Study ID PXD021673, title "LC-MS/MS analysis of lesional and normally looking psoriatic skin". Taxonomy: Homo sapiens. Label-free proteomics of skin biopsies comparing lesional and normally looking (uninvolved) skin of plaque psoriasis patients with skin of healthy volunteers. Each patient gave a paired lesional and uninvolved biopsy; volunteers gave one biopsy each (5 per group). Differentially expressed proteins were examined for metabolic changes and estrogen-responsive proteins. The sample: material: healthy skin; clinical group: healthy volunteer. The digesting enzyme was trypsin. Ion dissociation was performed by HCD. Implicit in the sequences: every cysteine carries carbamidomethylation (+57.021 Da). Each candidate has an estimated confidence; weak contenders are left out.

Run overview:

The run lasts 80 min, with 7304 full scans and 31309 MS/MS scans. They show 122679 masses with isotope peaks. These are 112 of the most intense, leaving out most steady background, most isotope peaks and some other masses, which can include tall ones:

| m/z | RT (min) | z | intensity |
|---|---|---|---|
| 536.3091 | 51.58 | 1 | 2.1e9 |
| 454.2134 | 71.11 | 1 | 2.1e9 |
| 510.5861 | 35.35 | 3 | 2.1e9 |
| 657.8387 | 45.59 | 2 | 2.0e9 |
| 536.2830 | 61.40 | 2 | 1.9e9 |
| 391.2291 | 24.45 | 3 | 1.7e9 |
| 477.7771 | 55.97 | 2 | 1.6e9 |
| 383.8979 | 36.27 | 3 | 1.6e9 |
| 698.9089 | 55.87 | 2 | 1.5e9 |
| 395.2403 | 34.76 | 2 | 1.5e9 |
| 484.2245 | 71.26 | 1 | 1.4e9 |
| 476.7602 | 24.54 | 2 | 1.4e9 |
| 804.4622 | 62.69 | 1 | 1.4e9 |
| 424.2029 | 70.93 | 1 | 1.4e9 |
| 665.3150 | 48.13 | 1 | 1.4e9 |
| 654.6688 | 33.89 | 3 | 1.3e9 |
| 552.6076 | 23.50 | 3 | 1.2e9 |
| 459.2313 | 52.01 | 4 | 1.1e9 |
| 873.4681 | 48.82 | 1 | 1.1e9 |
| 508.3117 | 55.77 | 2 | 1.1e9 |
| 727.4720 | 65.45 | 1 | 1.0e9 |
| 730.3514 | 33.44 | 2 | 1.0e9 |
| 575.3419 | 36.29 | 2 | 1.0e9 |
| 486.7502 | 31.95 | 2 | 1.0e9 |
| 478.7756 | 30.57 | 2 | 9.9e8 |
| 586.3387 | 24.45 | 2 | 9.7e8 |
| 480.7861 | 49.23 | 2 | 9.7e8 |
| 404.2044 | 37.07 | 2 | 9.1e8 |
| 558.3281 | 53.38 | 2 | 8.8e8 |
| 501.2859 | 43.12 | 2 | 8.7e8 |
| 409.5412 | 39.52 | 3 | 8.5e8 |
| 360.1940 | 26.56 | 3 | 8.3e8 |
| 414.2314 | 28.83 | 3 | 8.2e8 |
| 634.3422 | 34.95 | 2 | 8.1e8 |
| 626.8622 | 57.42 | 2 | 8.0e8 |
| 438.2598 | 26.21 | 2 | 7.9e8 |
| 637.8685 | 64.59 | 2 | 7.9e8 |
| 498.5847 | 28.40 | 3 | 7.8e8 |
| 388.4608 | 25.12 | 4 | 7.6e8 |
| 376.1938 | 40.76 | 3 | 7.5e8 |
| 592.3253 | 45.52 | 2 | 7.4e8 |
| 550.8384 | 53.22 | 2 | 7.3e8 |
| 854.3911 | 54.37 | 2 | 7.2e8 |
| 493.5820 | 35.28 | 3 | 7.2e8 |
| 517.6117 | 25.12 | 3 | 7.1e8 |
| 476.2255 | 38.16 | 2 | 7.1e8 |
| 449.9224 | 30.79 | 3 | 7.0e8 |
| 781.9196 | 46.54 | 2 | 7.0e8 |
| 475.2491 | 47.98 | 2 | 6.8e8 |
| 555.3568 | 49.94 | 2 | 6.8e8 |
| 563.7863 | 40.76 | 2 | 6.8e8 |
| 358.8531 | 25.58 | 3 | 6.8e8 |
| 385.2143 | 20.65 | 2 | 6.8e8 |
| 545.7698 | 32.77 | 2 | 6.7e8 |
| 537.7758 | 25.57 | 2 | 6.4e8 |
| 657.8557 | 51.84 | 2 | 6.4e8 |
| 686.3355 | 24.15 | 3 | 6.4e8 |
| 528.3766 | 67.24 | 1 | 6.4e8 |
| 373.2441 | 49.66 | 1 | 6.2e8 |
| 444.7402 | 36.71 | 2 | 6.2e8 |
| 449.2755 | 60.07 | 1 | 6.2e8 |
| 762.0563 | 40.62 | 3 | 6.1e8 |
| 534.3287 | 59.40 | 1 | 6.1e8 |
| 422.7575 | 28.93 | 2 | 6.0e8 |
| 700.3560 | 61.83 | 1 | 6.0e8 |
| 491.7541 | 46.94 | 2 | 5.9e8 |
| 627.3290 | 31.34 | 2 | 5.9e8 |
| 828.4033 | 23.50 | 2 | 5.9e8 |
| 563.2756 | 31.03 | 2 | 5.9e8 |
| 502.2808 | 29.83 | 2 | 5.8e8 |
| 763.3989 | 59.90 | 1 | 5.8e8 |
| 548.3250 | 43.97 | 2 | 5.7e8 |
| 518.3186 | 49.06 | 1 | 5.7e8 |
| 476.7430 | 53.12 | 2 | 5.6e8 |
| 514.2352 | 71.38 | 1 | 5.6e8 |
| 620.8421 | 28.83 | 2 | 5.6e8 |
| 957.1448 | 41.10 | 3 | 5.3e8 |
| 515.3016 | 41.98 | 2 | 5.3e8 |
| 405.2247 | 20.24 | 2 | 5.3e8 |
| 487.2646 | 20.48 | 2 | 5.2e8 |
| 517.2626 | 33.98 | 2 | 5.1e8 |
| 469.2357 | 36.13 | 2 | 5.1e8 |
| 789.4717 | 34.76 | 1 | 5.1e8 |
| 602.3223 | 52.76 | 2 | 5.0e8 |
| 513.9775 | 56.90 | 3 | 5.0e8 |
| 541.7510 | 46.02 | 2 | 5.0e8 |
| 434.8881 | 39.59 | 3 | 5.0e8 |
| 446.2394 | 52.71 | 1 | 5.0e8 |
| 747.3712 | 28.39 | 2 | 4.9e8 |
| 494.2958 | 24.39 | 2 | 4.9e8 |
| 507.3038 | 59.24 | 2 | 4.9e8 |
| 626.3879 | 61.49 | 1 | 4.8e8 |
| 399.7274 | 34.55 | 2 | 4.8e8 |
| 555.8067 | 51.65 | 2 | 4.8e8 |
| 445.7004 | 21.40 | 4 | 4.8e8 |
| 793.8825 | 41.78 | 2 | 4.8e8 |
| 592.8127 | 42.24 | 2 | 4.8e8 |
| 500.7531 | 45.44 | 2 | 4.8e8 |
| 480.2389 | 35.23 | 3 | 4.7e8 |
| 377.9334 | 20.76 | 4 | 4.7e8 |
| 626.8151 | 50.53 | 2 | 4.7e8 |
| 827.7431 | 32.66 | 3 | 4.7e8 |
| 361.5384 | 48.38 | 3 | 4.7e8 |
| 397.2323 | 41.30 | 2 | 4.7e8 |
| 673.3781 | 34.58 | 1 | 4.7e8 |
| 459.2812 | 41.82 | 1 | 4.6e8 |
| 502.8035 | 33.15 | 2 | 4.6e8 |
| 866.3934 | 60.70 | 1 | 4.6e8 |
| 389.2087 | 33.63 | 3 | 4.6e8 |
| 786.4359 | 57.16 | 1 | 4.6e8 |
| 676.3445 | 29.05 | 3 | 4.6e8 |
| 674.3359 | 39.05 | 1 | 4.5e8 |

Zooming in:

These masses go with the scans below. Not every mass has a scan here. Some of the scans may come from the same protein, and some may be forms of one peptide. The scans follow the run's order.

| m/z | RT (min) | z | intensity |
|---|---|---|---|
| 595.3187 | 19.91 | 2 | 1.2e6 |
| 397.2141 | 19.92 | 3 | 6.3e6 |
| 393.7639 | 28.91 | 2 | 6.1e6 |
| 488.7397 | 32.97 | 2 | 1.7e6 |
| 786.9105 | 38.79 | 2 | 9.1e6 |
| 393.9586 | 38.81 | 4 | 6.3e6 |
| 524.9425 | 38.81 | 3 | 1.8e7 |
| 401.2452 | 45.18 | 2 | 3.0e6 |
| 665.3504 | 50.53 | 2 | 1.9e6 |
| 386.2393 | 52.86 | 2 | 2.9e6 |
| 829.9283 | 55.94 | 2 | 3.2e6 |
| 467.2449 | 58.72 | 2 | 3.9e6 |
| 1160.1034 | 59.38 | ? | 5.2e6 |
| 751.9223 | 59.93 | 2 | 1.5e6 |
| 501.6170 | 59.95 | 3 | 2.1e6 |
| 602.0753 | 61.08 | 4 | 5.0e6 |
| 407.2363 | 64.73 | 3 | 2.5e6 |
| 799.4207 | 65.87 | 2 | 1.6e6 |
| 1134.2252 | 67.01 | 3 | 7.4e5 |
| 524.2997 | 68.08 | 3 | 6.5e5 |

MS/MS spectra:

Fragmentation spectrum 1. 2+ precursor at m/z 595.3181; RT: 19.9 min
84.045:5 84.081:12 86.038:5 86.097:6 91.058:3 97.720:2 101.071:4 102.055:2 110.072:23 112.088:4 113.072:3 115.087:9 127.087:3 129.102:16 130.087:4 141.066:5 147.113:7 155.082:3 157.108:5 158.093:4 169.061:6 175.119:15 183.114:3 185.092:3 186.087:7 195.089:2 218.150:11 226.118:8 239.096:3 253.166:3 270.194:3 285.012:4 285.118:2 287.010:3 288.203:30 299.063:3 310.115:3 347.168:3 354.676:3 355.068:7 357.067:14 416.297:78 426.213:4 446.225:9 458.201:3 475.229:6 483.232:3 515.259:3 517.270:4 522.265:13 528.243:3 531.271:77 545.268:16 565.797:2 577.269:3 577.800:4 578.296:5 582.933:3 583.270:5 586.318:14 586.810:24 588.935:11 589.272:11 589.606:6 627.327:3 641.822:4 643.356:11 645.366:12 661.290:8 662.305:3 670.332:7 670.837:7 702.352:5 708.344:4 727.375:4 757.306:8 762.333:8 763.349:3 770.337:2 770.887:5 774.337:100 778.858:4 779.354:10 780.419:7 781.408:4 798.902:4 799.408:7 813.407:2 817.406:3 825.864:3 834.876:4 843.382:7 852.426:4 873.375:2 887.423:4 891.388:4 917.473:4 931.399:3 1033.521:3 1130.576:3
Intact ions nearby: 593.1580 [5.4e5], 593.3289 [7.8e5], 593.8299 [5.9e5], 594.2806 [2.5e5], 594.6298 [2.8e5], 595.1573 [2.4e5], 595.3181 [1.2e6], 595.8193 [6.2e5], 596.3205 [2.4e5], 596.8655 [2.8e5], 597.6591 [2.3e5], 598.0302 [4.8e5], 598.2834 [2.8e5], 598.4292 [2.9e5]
Peptide call: RSVSDNDIRK
Conf.: 0.90
Labelled peaks: 147.113 = y1; 416.297 = y3; 645.366 = y5; 1033.521 = y9; 517.270 = y9(2+); 545.268 = b5; 774.337 = b7; 887.423 = b8; 522.265 = b9(2+); 129.102 = y1-18; 130.087 = y1-17; 528.243 = b5-17; 757.306 = b7-17; 586.318 = precursor-18(2+); 586.810 = precursor-17(2+); 84.081 = immonium K-17; 86.097 = immonium L/I; 112.088 = immonium R-17

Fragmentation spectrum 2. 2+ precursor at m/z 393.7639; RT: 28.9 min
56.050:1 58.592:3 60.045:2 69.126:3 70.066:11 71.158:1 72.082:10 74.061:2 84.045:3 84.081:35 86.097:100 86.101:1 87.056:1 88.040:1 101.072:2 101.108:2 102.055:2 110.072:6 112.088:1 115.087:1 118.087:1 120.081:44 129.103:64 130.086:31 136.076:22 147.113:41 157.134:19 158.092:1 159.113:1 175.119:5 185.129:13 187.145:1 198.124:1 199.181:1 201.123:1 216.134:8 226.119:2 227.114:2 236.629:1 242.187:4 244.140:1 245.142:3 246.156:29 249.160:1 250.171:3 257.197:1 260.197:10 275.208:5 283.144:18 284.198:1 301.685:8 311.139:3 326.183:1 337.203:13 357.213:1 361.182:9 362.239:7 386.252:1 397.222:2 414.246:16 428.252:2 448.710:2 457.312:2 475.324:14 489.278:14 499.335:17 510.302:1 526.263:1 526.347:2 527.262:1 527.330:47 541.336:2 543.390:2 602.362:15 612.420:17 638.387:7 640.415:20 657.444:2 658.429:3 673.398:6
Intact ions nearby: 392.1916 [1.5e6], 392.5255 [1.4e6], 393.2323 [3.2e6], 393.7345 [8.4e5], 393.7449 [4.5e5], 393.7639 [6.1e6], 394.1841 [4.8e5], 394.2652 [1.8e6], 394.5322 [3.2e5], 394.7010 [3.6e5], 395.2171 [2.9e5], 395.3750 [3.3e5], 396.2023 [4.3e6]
Peptide call: SRVAILK
Conf.: 0.95
Labelled peaks: 147.113 = y1; 260.197 = y2; 543.390 = y5; 244.140 = b2; 414.246 = b4; 527.330 = b5; 640.415 = b6; 129.103 = y1-18; 130.086 = y1-17; 242.187 = y2-18; 227.114 = b2-17; 326.183 = b3-17; 397.222 = b4-17; 510.302 = b5-17; 60.045 = a1; 386.252 = a4; 499.335 = a5; 612.420 = a6; 284.198 = internal VAI; 72.082 = immonium V; 84.081 = immonium K-17; 86.097 = immonium L/I; 101.108 = immonium K; 112.088 = immonium R-17

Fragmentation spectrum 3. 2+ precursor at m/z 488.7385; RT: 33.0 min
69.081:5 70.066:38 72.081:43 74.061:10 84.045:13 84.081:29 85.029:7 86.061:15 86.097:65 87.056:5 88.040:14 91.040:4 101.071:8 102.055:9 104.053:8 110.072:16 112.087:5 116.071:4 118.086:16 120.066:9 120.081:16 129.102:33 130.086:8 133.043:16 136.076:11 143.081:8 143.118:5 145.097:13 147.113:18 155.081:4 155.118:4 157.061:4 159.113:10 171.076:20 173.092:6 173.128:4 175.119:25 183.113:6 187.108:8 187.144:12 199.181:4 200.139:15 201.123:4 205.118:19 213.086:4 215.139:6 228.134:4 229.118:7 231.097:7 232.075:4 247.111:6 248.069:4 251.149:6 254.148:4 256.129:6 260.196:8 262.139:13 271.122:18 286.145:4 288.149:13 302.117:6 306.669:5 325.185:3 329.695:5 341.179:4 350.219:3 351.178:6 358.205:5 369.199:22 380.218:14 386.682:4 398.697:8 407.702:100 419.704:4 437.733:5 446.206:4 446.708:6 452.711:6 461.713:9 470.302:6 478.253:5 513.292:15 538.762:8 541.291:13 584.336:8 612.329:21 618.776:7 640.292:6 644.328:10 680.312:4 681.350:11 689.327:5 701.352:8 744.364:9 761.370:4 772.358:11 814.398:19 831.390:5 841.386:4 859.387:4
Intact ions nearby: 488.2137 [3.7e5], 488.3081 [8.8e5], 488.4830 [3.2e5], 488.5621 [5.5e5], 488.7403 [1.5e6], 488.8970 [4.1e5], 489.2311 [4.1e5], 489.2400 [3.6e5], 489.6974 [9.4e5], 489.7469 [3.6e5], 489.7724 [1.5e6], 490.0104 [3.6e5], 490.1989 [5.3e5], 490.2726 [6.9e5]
Peptide call: MRPGVACSV
Conf.: 0.95
Labelled peaks: 118.086 = y1; 205.118 = y2; 689.327 = y7; 288.149 = b2; 541.291 = b5; 612.329 = b6; 306.669 = b6(2+); 772.358 = b7; 386.682 = b7(2+); 859.387 = b8; 187.108 = y2-18; 271.122 = b2-17; 841.386 = b8-18; 513.292 = a5; 584.336 = a6; 744.364 = a7; 831.390 = a8; 228.134 = internal GVA; 254.148 = internal PGV; 325.185 = internal PGVA; 70.066 = immonium P; 72.081 = immonium V; 104.053 = immonium M; 112.087 = immonium R-17; 133.043 = immonium C(cam)

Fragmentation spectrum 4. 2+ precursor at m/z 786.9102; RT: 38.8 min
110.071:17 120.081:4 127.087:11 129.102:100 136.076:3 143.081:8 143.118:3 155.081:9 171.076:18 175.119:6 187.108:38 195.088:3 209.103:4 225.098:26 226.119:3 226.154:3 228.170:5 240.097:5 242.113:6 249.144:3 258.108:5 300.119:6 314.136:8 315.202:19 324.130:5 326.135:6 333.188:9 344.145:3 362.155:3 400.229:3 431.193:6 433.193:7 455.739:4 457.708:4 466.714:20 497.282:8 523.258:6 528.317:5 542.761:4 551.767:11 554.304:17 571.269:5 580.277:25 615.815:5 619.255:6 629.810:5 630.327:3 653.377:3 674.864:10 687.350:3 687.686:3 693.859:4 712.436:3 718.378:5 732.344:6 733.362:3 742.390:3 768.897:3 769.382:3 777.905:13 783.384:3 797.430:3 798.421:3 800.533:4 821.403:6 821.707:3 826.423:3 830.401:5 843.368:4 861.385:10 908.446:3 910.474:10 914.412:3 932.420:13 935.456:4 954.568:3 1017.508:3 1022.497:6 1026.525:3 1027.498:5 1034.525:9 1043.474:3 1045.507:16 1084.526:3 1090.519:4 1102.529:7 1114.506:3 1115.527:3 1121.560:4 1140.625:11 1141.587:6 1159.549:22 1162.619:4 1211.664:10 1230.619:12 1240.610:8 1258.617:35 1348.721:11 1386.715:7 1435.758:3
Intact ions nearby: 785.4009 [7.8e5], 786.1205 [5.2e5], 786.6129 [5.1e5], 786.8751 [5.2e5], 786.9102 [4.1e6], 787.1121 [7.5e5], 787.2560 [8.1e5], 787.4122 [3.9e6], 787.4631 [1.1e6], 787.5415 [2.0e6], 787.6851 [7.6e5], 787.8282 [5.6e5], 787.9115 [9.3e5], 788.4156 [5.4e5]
Peptide call: HSHAGELEALGGVKPA
Conf.: 0.99
Labelled peaks: 187.108 = y2; 315.202 = y3; 528.317 = y6; 712.436 = y8; 954.568 = y10; 1140.625 = y12; 1211.664 = y13; 1348.721 = y14; 674.864 = y14(2+); 1435.758 = y15; 718.378 = y15(2+); 225.098 = b2; 362.155 = b3; 433.193 = b4; 619.255 = b6; 732.344 = b7; 861.385 = b8; 431.193 = b8(2+); 932.420 = b9; 466.714 = b9(2+); 1045.507 = b10; 523.258 = b10(2+); 1102.529 = b11; 551.767 = b11(2+); 1159.549 = b12; 580.277 = b12(2+); 1258.617 = b13; 629.810 = b13(2+); 1386.715 = b14; 693.859 = b14(2+); 742.390 = b15(2+); 344.145 = b3-18; 843.368 = b8-18; 914.412 = b9-18; 457.708 = b9-18(2+); 1027.498 = b10-18; 1084.526 = b11-18; 542.761 = b11-18(2+); 571.269 = b12-18(2+); 1240.610 = b13-18; 1017.508 = a10; 1230.619 = a13; 777.905 = precursor-18(2+); 209.103 = internal HA; 226.154 = internal KP; 228.170 = internal VK; 240.097 = internal AGE-18; 258.108 = internal AGE; 110.071 = immonium H

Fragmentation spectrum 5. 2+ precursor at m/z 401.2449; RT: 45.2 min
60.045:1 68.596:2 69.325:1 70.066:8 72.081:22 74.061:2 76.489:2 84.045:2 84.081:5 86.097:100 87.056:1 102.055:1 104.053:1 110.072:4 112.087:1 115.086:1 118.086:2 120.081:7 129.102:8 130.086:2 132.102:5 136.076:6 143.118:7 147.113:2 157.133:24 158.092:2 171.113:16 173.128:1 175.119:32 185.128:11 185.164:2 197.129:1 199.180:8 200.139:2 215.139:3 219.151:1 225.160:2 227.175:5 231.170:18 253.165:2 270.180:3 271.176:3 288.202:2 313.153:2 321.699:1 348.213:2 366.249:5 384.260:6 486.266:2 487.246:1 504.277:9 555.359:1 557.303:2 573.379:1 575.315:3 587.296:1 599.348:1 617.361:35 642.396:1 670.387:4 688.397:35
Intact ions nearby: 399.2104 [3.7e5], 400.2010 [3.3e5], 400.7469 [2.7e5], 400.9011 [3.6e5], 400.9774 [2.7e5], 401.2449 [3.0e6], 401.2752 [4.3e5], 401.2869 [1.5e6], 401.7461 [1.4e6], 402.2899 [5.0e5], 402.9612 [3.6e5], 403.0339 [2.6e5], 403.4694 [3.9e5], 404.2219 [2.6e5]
Peptide call: LAIRESI
Conf.: 0.70
Not ruled out: ILASEIR (confidence 0.10); another sequence or form (confidence 0.20)
The evidence is split between these peptides.
Labelled peaks, assuming the first: 132.102 = y1; 504.277 = y4; 617.361 = y5; 688.397 = y6; 185.128 = b2; 670.387 = b6; 486.266 = y4-18; 487.246 = y4-17; 599.348 = y5-18; 157.133 = a2; 642.396 = a6; 60.045 = immonium S; 84.045 = immonium E-18; 86.097 = immonium L/I; 102.055 = immonium E; 112.087 = immonium R-17

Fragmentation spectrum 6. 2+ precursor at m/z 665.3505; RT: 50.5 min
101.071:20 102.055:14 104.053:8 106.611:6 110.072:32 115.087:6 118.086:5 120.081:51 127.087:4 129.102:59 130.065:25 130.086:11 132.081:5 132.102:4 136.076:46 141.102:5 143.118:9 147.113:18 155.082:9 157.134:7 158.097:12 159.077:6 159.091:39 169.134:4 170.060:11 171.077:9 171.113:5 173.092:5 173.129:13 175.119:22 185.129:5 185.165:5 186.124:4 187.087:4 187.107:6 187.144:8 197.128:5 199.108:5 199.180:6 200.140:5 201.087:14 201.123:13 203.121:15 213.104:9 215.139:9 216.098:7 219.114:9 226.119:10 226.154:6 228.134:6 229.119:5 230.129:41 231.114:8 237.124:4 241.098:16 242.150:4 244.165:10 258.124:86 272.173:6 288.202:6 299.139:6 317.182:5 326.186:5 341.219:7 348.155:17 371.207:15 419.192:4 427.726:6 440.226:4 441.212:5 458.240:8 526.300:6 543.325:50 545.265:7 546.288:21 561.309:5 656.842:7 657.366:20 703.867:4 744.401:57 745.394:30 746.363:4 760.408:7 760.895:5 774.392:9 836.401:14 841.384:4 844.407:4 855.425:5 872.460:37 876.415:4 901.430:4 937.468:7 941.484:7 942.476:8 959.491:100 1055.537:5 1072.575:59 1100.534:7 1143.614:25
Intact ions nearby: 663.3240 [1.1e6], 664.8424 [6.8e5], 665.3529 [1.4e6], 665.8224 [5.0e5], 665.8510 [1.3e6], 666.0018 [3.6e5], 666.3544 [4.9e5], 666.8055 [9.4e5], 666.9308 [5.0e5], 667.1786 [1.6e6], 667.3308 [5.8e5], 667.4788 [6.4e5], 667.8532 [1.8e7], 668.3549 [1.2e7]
Peptide call: WALSQSNPSALR
Conf.: 0.99
Labelled peaks: 175.119 = y1; 288.202 = y2; 543.325 = y5; 657.366 = y6; 744.401 = y7; 872.460 = y8; 959.491 = y9; 1072.575 = y10; 1143.614 = y11; 258.124 = b2; 371.207 = b3; 458.240 = b4; 526.300 = y5-17; 855.425 = y8-17; 427.726 = y8-18(2+); 941.484 = y9-18; 440.226 = b4-18; 230.129 = a2; 656.842 = precursor-17(2+); 157.134 = internal AL-28; 159.077 = internal SA; 173.129 = internal LS-28; 185.129 = internal AL; 201.123 = internal LS; 216.098 = internal SQ; 101.071 = immonium Q; 159.091 = immonium W

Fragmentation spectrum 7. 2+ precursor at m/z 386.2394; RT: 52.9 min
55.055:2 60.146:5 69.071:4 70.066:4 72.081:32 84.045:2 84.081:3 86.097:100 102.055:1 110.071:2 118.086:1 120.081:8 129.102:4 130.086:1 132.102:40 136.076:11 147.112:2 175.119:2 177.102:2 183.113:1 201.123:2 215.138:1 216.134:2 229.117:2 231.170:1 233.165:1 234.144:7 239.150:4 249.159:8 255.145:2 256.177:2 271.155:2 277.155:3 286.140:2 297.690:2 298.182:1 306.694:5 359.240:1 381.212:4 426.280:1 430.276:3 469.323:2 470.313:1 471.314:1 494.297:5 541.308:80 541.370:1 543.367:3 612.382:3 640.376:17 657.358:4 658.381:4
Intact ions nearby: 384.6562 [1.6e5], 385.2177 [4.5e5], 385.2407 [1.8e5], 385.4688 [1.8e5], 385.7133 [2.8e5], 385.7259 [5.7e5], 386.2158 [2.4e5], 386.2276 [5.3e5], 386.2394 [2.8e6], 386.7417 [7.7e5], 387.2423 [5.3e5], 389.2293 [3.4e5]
Peptide call: VRLGDVI
Conf.: 0.80
Not ruled out: another sequence or form (confidence 0.20)
Labelled peaks: 132.102 = y1; 231.170 = y2; 256.177 = b2; 426.280 = b4; 541.308 = b5; 271.155 = b5(2+); 640.376 = b6; 239.150 = b2-17; 612.382 = a6; 286.140 = internal LGD; 72.081 = immonium V; 86.097 = immonium L/I

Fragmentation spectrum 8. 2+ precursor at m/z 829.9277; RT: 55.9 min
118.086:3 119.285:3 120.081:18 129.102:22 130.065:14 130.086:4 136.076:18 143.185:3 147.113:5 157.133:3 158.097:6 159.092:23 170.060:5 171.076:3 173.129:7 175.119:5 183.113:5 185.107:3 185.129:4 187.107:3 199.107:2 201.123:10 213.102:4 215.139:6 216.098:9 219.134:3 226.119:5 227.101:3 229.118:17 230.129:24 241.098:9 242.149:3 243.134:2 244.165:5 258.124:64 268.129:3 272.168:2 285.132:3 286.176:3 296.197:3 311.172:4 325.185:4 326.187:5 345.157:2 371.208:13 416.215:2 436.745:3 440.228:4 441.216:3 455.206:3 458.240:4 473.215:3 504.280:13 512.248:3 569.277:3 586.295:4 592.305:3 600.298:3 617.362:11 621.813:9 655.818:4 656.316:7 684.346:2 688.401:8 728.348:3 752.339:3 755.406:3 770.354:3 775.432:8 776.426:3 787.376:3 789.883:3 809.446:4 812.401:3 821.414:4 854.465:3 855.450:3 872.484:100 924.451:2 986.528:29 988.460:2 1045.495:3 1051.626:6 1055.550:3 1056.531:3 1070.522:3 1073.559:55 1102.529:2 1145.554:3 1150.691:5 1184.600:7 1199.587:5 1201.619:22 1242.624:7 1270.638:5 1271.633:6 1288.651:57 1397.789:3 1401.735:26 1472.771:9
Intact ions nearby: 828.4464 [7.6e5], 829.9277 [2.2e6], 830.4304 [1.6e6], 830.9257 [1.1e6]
Against scan 6, the neutral mass is about 329.15 Da heavier. The peaks in common include scan 6's b2, b3 and b4. Shifted by that mass: that scan's y1 to 504.280 (y4 here), y2 to 617.362 (y5 here), y5 to 872.484 (y8 here), y6 to 986.528 (y9 here), y7 to 1073.559 (y10 here).
Peptide call: WALSQSNPSALRETV
Conf.: 0.99
Labelled peaks: 118.086 = y1; 219.134 = y2; 504.280 = y4; 617.362 = y5; 688.401 = y6; 775.432 = y7; 872.484 = y8; 436.745 = y8(2+); 986.528 = y9; 1073.559 = y10; 1201.619 = y11; 1288.651 = y12; 1401.735 = y13; 1472.771 = y14; 258.124 = b2; 371.208 = b3; 458.240 = b4; 586.295 = b5; 787.376 = b7; 201.123 = y2-18; 855.450 = y8-17; 1055.550 = y10-18; 1056.531 = y10-17; 1184.600 = y11-17; 592.305 = y11-18(2+); 1270.638 = y12-18; 1271.633 = y12-17; 440.228 = b4-18; 569.277 = b5-17; 770.354 = b7-17; 230.129 = a2; 821.414 = precursor-17(2+); 157.133 = internal AL-28; 185.129 = internal AL; 216.098 = internal SQ; 416.215 = internal LSQS; 159.092 = immonium W

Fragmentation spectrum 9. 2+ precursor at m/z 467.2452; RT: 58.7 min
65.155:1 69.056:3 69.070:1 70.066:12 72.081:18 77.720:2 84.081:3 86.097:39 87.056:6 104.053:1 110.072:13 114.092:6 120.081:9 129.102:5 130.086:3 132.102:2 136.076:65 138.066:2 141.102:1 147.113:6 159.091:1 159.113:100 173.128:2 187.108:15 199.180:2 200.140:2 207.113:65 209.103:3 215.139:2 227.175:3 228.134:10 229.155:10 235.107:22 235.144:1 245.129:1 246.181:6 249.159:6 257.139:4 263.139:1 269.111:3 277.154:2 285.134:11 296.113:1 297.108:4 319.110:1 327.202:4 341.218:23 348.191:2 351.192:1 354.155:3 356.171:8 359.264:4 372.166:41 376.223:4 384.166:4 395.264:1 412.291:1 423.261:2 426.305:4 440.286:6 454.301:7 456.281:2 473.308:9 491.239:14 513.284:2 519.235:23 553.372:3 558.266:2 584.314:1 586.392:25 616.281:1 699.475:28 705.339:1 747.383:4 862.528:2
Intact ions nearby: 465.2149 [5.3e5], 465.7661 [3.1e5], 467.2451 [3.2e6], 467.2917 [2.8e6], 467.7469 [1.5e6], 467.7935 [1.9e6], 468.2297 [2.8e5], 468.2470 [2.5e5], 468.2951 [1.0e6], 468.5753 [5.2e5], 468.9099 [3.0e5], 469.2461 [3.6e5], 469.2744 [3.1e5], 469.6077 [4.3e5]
Peptide call: SVYAHFPI
Conf.: 0.75
Not ruled out: another sequence or form (confidence 0.25)
Labelled peaks: 132.102 = y1; 229.155 = y2; 376.223 = y3; 513.284 = y4; 584.314 = y5; 747.383 = y6; 187.108 = b2; 558.266 = b5; 705.339 = b6; 114.092 = y1-18; 159.113 = a2; 207.113 = internal YA-28; 209.103 = internal AH; 235.107 = internal YA; 235.144 = internal VY-28; 245.129 = internal FP; 257.139 = internal HF-28; 263.139 = internal VY; 285.134 = internal HF; 356.171 = internal AHF; 372.166 = internal YAH; 519.235 = internal YAHF; 70.066 = immonium P; 72.081 = immonium V; 86.097 = immonium L/I; 110.072 = immonium H; 120.081 = immonium F; 136.076 = immonium Y

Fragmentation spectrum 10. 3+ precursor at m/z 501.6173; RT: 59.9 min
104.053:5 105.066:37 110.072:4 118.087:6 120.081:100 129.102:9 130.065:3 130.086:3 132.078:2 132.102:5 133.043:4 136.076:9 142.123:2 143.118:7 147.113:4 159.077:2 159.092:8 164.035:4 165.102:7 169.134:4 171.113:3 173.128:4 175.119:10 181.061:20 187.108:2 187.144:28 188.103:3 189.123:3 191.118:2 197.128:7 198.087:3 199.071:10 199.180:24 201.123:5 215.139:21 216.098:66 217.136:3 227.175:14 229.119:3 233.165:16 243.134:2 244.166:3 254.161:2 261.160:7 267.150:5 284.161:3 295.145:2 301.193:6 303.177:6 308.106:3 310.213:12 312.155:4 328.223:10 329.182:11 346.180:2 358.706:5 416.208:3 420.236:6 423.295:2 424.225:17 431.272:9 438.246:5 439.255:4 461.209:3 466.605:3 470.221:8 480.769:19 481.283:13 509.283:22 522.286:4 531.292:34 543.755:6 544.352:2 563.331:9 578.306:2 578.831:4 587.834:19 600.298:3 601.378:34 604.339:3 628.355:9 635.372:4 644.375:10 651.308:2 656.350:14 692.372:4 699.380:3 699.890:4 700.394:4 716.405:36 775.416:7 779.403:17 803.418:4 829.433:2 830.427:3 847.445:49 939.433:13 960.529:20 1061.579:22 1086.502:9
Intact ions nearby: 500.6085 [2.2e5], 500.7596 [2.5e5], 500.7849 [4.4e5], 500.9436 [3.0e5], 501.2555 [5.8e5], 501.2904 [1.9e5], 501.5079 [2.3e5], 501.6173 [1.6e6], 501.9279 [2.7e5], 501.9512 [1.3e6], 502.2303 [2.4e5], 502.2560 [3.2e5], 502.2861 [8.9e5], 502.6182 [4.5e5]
Peptide call: SQLLTLMDGLKQR
Conf.: 0.99
Labelled peaks: 175.119 = y1; 303.177 = y2; 431.272 = y3; 544.352 = y4; 601.378 = y5; 301.193 = y5(2+); 716.405 = y6; 358.706 = y6(2+); 847.445 = y7; 424.225 = y7(2+); 960.529 = y8; 480.769 = y8(2+); 1061.579 = y9; 531.292 = y9(2+); 587.834 = y10(2+); 644.375 = y11(2+); 216.098 = b2; 329.182 = b3; 699.380 = y6-17; 829.433 = y7-18; 522.286 = y9-18(2+); 578.831 = y10-18(2+); 635.372 = y11-18(2+); 699.890 = y12-17(2+); 198.087 = b2-18; 199.071 = b2-17; 312.155 = b3-17; 656.350 = b12-17(2+); 188.103 = a2; 143.118 = internal GL-28; 171.113 = internal GL; 187.144 = internal LT-28; 197.128 = internal LT-18; 199.180 = internal LL-28; 215.139 = internal LT; 227.175 = internal LL; 310.213 = internal LLT-18; 328.223 = internal LLT; 346.180 = internal TLM; 461.209 = internal TLMD; 104.053 = immonium M; 700.394 = y12-17(2+) M+1

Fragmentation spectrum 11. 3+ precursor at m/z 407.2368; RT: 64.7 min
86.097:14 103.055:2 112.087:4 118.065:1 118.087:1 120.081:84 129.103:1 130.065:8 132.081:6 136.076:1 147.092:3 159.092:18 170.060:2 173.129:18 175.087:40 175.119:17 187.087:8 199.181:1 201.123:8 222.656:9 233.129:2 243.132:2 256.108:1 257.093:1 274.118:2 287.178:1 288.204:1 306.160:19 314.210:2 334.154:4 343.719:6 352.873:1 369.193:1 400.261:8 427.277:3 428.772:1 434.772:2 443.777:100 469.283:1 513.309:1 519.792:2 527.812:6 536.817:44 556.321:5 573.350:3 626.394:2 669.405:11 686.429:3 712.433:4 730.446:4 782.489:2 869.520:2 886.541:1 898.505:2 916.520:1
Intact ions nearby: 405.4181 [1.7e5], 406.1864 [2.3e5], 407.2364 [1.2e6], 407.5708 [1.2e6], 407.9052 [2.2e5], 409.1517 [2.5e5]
Peptide call: FWSLLELRR
Conf.: 0.99
Labelled peaks: 175.119 = y1; 222.656 = y3(2+); 573.350 = y4; 287.178 = y4(2+); 686.429 = y5; 343.719 = y5(2+); 400.261 = y6(2+); 886.541 = y7; 443.777 = y7(2+); 536.817 = y8(2+); 334.154 = b2; 427.277 = y3-17; 556.321 = y4-17; 669.405 = y5-17; 782.489 = y6-17; 869.520 = y7-17; 434.772 = y7-18(2+); 527.812 = y8-18(2+); 306.160 = a2; 173.129 = internal SL-28; 201.123 = internal SL; 243.132 = internal LE; 256.108 = internal WS-18; 274.118 = internal WS; 314.210 = internal SLL; 86.097 = immonium L/I; 112.087 = immonium R-17; 120.081 = immonium F; 159.092 = immonium W

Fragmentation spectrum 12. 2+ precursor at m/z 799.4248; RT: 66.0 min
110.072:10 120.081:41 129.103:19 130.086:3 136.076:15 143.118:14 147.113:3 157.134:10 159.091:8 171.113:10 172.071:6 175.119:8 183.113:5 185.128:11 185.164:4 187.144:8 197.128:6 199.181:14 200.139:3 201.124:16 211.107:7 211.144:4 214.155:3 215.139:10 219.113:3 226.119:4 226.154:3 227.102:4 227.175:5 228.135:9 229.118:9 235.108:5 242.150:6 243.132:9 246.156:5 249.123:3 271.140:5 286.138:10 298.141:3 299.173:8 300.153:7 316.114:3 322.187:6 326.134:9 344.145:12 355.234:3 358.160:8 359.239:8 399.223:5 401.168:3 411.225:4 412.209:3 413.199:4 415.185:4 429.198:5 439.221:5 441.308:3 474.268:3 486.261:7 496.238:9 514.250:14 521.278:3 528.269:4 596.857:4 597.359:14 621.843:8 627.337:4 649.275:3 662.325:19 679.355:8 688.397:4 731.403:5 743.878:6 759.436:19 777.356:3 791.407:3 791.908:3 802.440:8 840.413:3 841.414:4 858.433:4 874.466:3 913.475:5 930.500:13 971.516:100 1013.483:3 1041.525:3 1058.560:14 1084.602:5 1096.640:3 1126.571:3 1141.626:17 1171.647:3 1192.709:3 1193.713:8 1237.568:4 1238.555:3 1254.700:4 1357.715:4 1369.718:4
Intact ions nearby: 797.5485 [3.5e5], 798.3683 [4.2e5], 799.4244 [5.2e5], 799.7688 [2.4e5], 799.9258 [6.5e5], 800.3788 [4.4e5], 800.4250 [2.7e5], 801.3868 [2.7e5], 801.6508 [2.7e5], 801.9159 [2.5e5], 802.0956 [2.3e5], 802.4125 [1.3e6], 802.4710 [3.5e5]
Peptide call: EVDIGIPDATGRLEI
Conf.: 0.99
Labelled peaks: 688.397 = y6; 759.436 = y7; 874.466 = y8; 971.516 = y9; 486.261 = y9(2+); 1084.602 = y10; 1141.626 = y11; 1254.700 = y12; 1369.718 = y13; 229.118 = b2; 344.145 = b3; 514.250 = b5; 627.337 = b6; 243.132 = y2-18; 211.107 = b2-18; 326.134 = b3-18; 439.221 = b4-18; 496.238 = b5-18; 201.124 = a2; 286.138 = internal DIG; 399.223 = internal DIGI

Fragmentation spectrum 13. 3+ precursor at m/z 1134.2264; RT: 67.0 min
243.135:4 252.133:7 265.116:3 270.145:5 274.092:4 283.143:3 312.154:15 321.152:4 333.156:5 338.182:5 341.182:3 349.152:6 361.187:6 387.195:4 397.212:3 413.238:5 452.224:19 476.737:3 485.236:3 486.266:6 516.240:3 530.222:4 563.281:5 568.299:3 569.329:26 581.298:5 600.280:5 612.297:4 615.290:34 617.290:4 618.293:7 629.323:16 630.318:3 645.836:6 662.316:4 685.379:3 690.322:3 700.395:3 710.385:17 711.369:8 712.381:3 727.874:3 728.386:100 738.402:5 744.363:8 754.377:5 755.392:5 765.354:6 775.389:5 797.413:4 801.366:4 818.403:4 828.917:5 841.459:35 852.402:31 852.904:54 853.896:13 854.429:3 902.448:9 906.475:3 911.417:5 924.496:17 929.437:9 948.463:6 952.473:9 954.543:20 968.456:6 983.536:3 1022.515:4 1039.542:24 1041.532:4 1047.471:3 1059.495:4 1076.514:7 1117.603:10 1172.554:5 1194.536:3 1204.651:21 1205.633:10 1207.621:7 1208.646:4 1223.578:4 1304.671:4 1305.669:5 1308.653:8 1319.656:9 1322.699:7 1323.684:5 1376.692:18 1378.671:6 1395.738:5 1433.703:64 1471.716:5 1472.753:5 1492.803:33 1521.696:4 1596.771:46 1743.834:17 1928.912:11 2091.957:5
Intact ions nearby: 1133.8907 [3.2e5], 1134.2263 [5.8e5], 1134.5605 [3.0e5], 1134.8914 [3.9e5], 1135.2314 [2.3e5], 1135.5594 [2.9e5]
Peptide call: not identified

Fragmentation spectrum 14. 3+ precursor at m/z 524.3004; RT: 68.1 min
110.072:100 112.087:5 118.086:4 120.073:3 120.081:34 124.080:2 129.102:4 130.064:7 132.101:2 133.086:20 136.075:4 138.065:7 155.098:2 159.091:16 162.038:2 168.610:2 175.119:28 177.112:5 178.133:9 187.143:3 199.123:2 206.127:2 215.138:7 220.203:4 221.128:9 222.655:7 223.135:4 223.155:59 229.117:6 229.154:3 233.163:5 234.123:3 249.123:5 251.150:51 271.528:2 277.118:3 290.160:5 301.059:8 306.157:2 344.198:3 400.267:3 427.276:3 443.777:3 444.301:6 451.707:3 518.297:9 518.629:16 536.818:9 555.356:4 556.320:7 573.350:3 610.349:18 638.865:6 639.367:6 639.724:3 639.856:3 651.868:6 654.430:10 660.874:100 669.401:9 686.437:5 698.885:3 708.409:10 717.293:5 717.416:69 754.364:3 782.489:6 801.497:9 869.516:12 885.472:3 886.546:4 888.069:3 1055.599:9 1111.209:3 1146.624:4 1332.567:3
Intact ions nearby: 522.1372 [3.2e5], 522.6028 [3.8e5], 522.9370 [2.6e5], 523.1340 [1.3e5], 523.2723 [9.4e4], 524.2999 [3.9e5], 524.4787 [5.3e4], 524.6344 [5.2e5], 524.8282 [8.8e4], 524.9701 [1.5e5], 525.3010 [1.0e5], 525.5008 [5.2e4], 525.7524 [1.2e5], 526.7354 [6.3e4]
Compared with scan 11, this peptide measures about 351.19 Da heavier. Recurring here: that scan's y1, y3(2+), y4, y5, y6(2+), y7, y7(2+) and y8(2+).
Peptide call: HLTFWSLLELRR
Conf.: 0.99
Labelled peaks: 175.119 = y1; 444.301 = y3; 222.655 = y3(2+); 573.350 = y4; 686.437 = y5; 400.267 = y6(2+); 886.546 = y7; 443.777 = y7(2+); 536.818 = y8(2+); 610.349 = y9(2+); 660.874 = y10(2+); 717.416 = y11(2+); 251.150 = b2; 885.472 = b7; 698.885 = b11(2+); 427.276 = y3-17; 556.320 = y4-17; 669.401 = y5-17; 782.489 = y6-17; 869.516 = y7-17; 1055.599 = y8-17; 651.868 = y10-18(2+); 708.409 = y11-18(2+); 754.364 = b6-18; 223.155 = a2; 518.297 = precursor-18(3+); 518.629 = precursor-17(3+); 187.143 = internal LT-28; 215.138 = internal LT; 221.128 = internal TF-28; 249.123 = internal TF; 110.072 = immonium H; 112.087 = immonium R-17; 120.081 = immonium F; 159.091 = immonium W

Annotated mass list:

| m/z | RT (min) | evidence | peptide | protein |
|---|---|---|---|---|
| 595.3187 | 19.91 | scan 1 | RSVSDNDIRK | VCP |
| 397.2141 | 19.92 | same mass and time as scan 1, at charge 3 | RSVSDNDIRK | VCP |
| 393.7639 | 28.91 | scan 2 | SRVAILK | VCP |
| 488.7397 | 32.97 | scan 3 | MRPGVACSV | RPL9 |
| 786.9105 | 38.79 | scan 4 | HSHAGELEALGGVKPA | SLC4A1 |
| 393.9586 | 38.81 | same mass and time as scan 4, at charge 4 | HSHAGELEALGGVKPA | SLC4A1 |
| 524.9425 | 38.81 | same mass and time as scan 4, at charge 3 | HSHAGELEALGGVKPA | SLC4A1 |
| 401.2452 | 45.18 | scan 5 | LAIRESI (uncertain) | VCP, if the peptide is right |
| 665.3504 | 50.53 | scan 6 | WALSQSNPSALR | VCP |
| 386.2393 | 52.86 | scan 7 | VRLGDVI (uncertain) | VCP, if the peptide is right |
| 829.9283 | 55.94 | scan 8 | WALSQSNPSALRETV | VCP |
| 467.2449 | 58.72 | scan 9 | SVYAHFPI (uncertain) | RPL9, if the peptide is right |
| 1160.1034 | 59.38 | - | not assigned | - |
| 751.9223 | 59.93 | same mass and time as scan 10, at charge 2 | SQLLTLMDGLKQR | VCP |
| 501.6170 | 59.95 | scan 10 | SQLLTLMDGLKQR | VCP |
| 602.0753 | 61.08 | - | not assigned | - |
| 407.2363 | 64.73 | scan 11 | FWSLLELRR | SLC4A1 |
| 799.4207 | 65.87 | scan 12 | EVDIGIPDATGRLEI | VCP |
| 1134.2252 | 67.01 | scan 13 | not assigned | - |
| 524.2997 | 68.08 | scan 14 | HLTFWSLLELRR | SLC4A1 |

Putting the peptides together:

- Scans 1, 2, 6, 8, 10 and 12: 6 peptides of Transitional endoplasmic reticulum ATPase (VCP, P55072). These scans cover residues 326-338, 366-380, 454-468, 652-658 and 745-754 of its 806 residues. Scans 5 and 7 may belong here too.
- Scans 4, 11 and 14: 3 peptides of Band 3 anion transport protein (SLC4A1, P02730). These scans cover residues 101-112 and 161-176 of its 911 residues.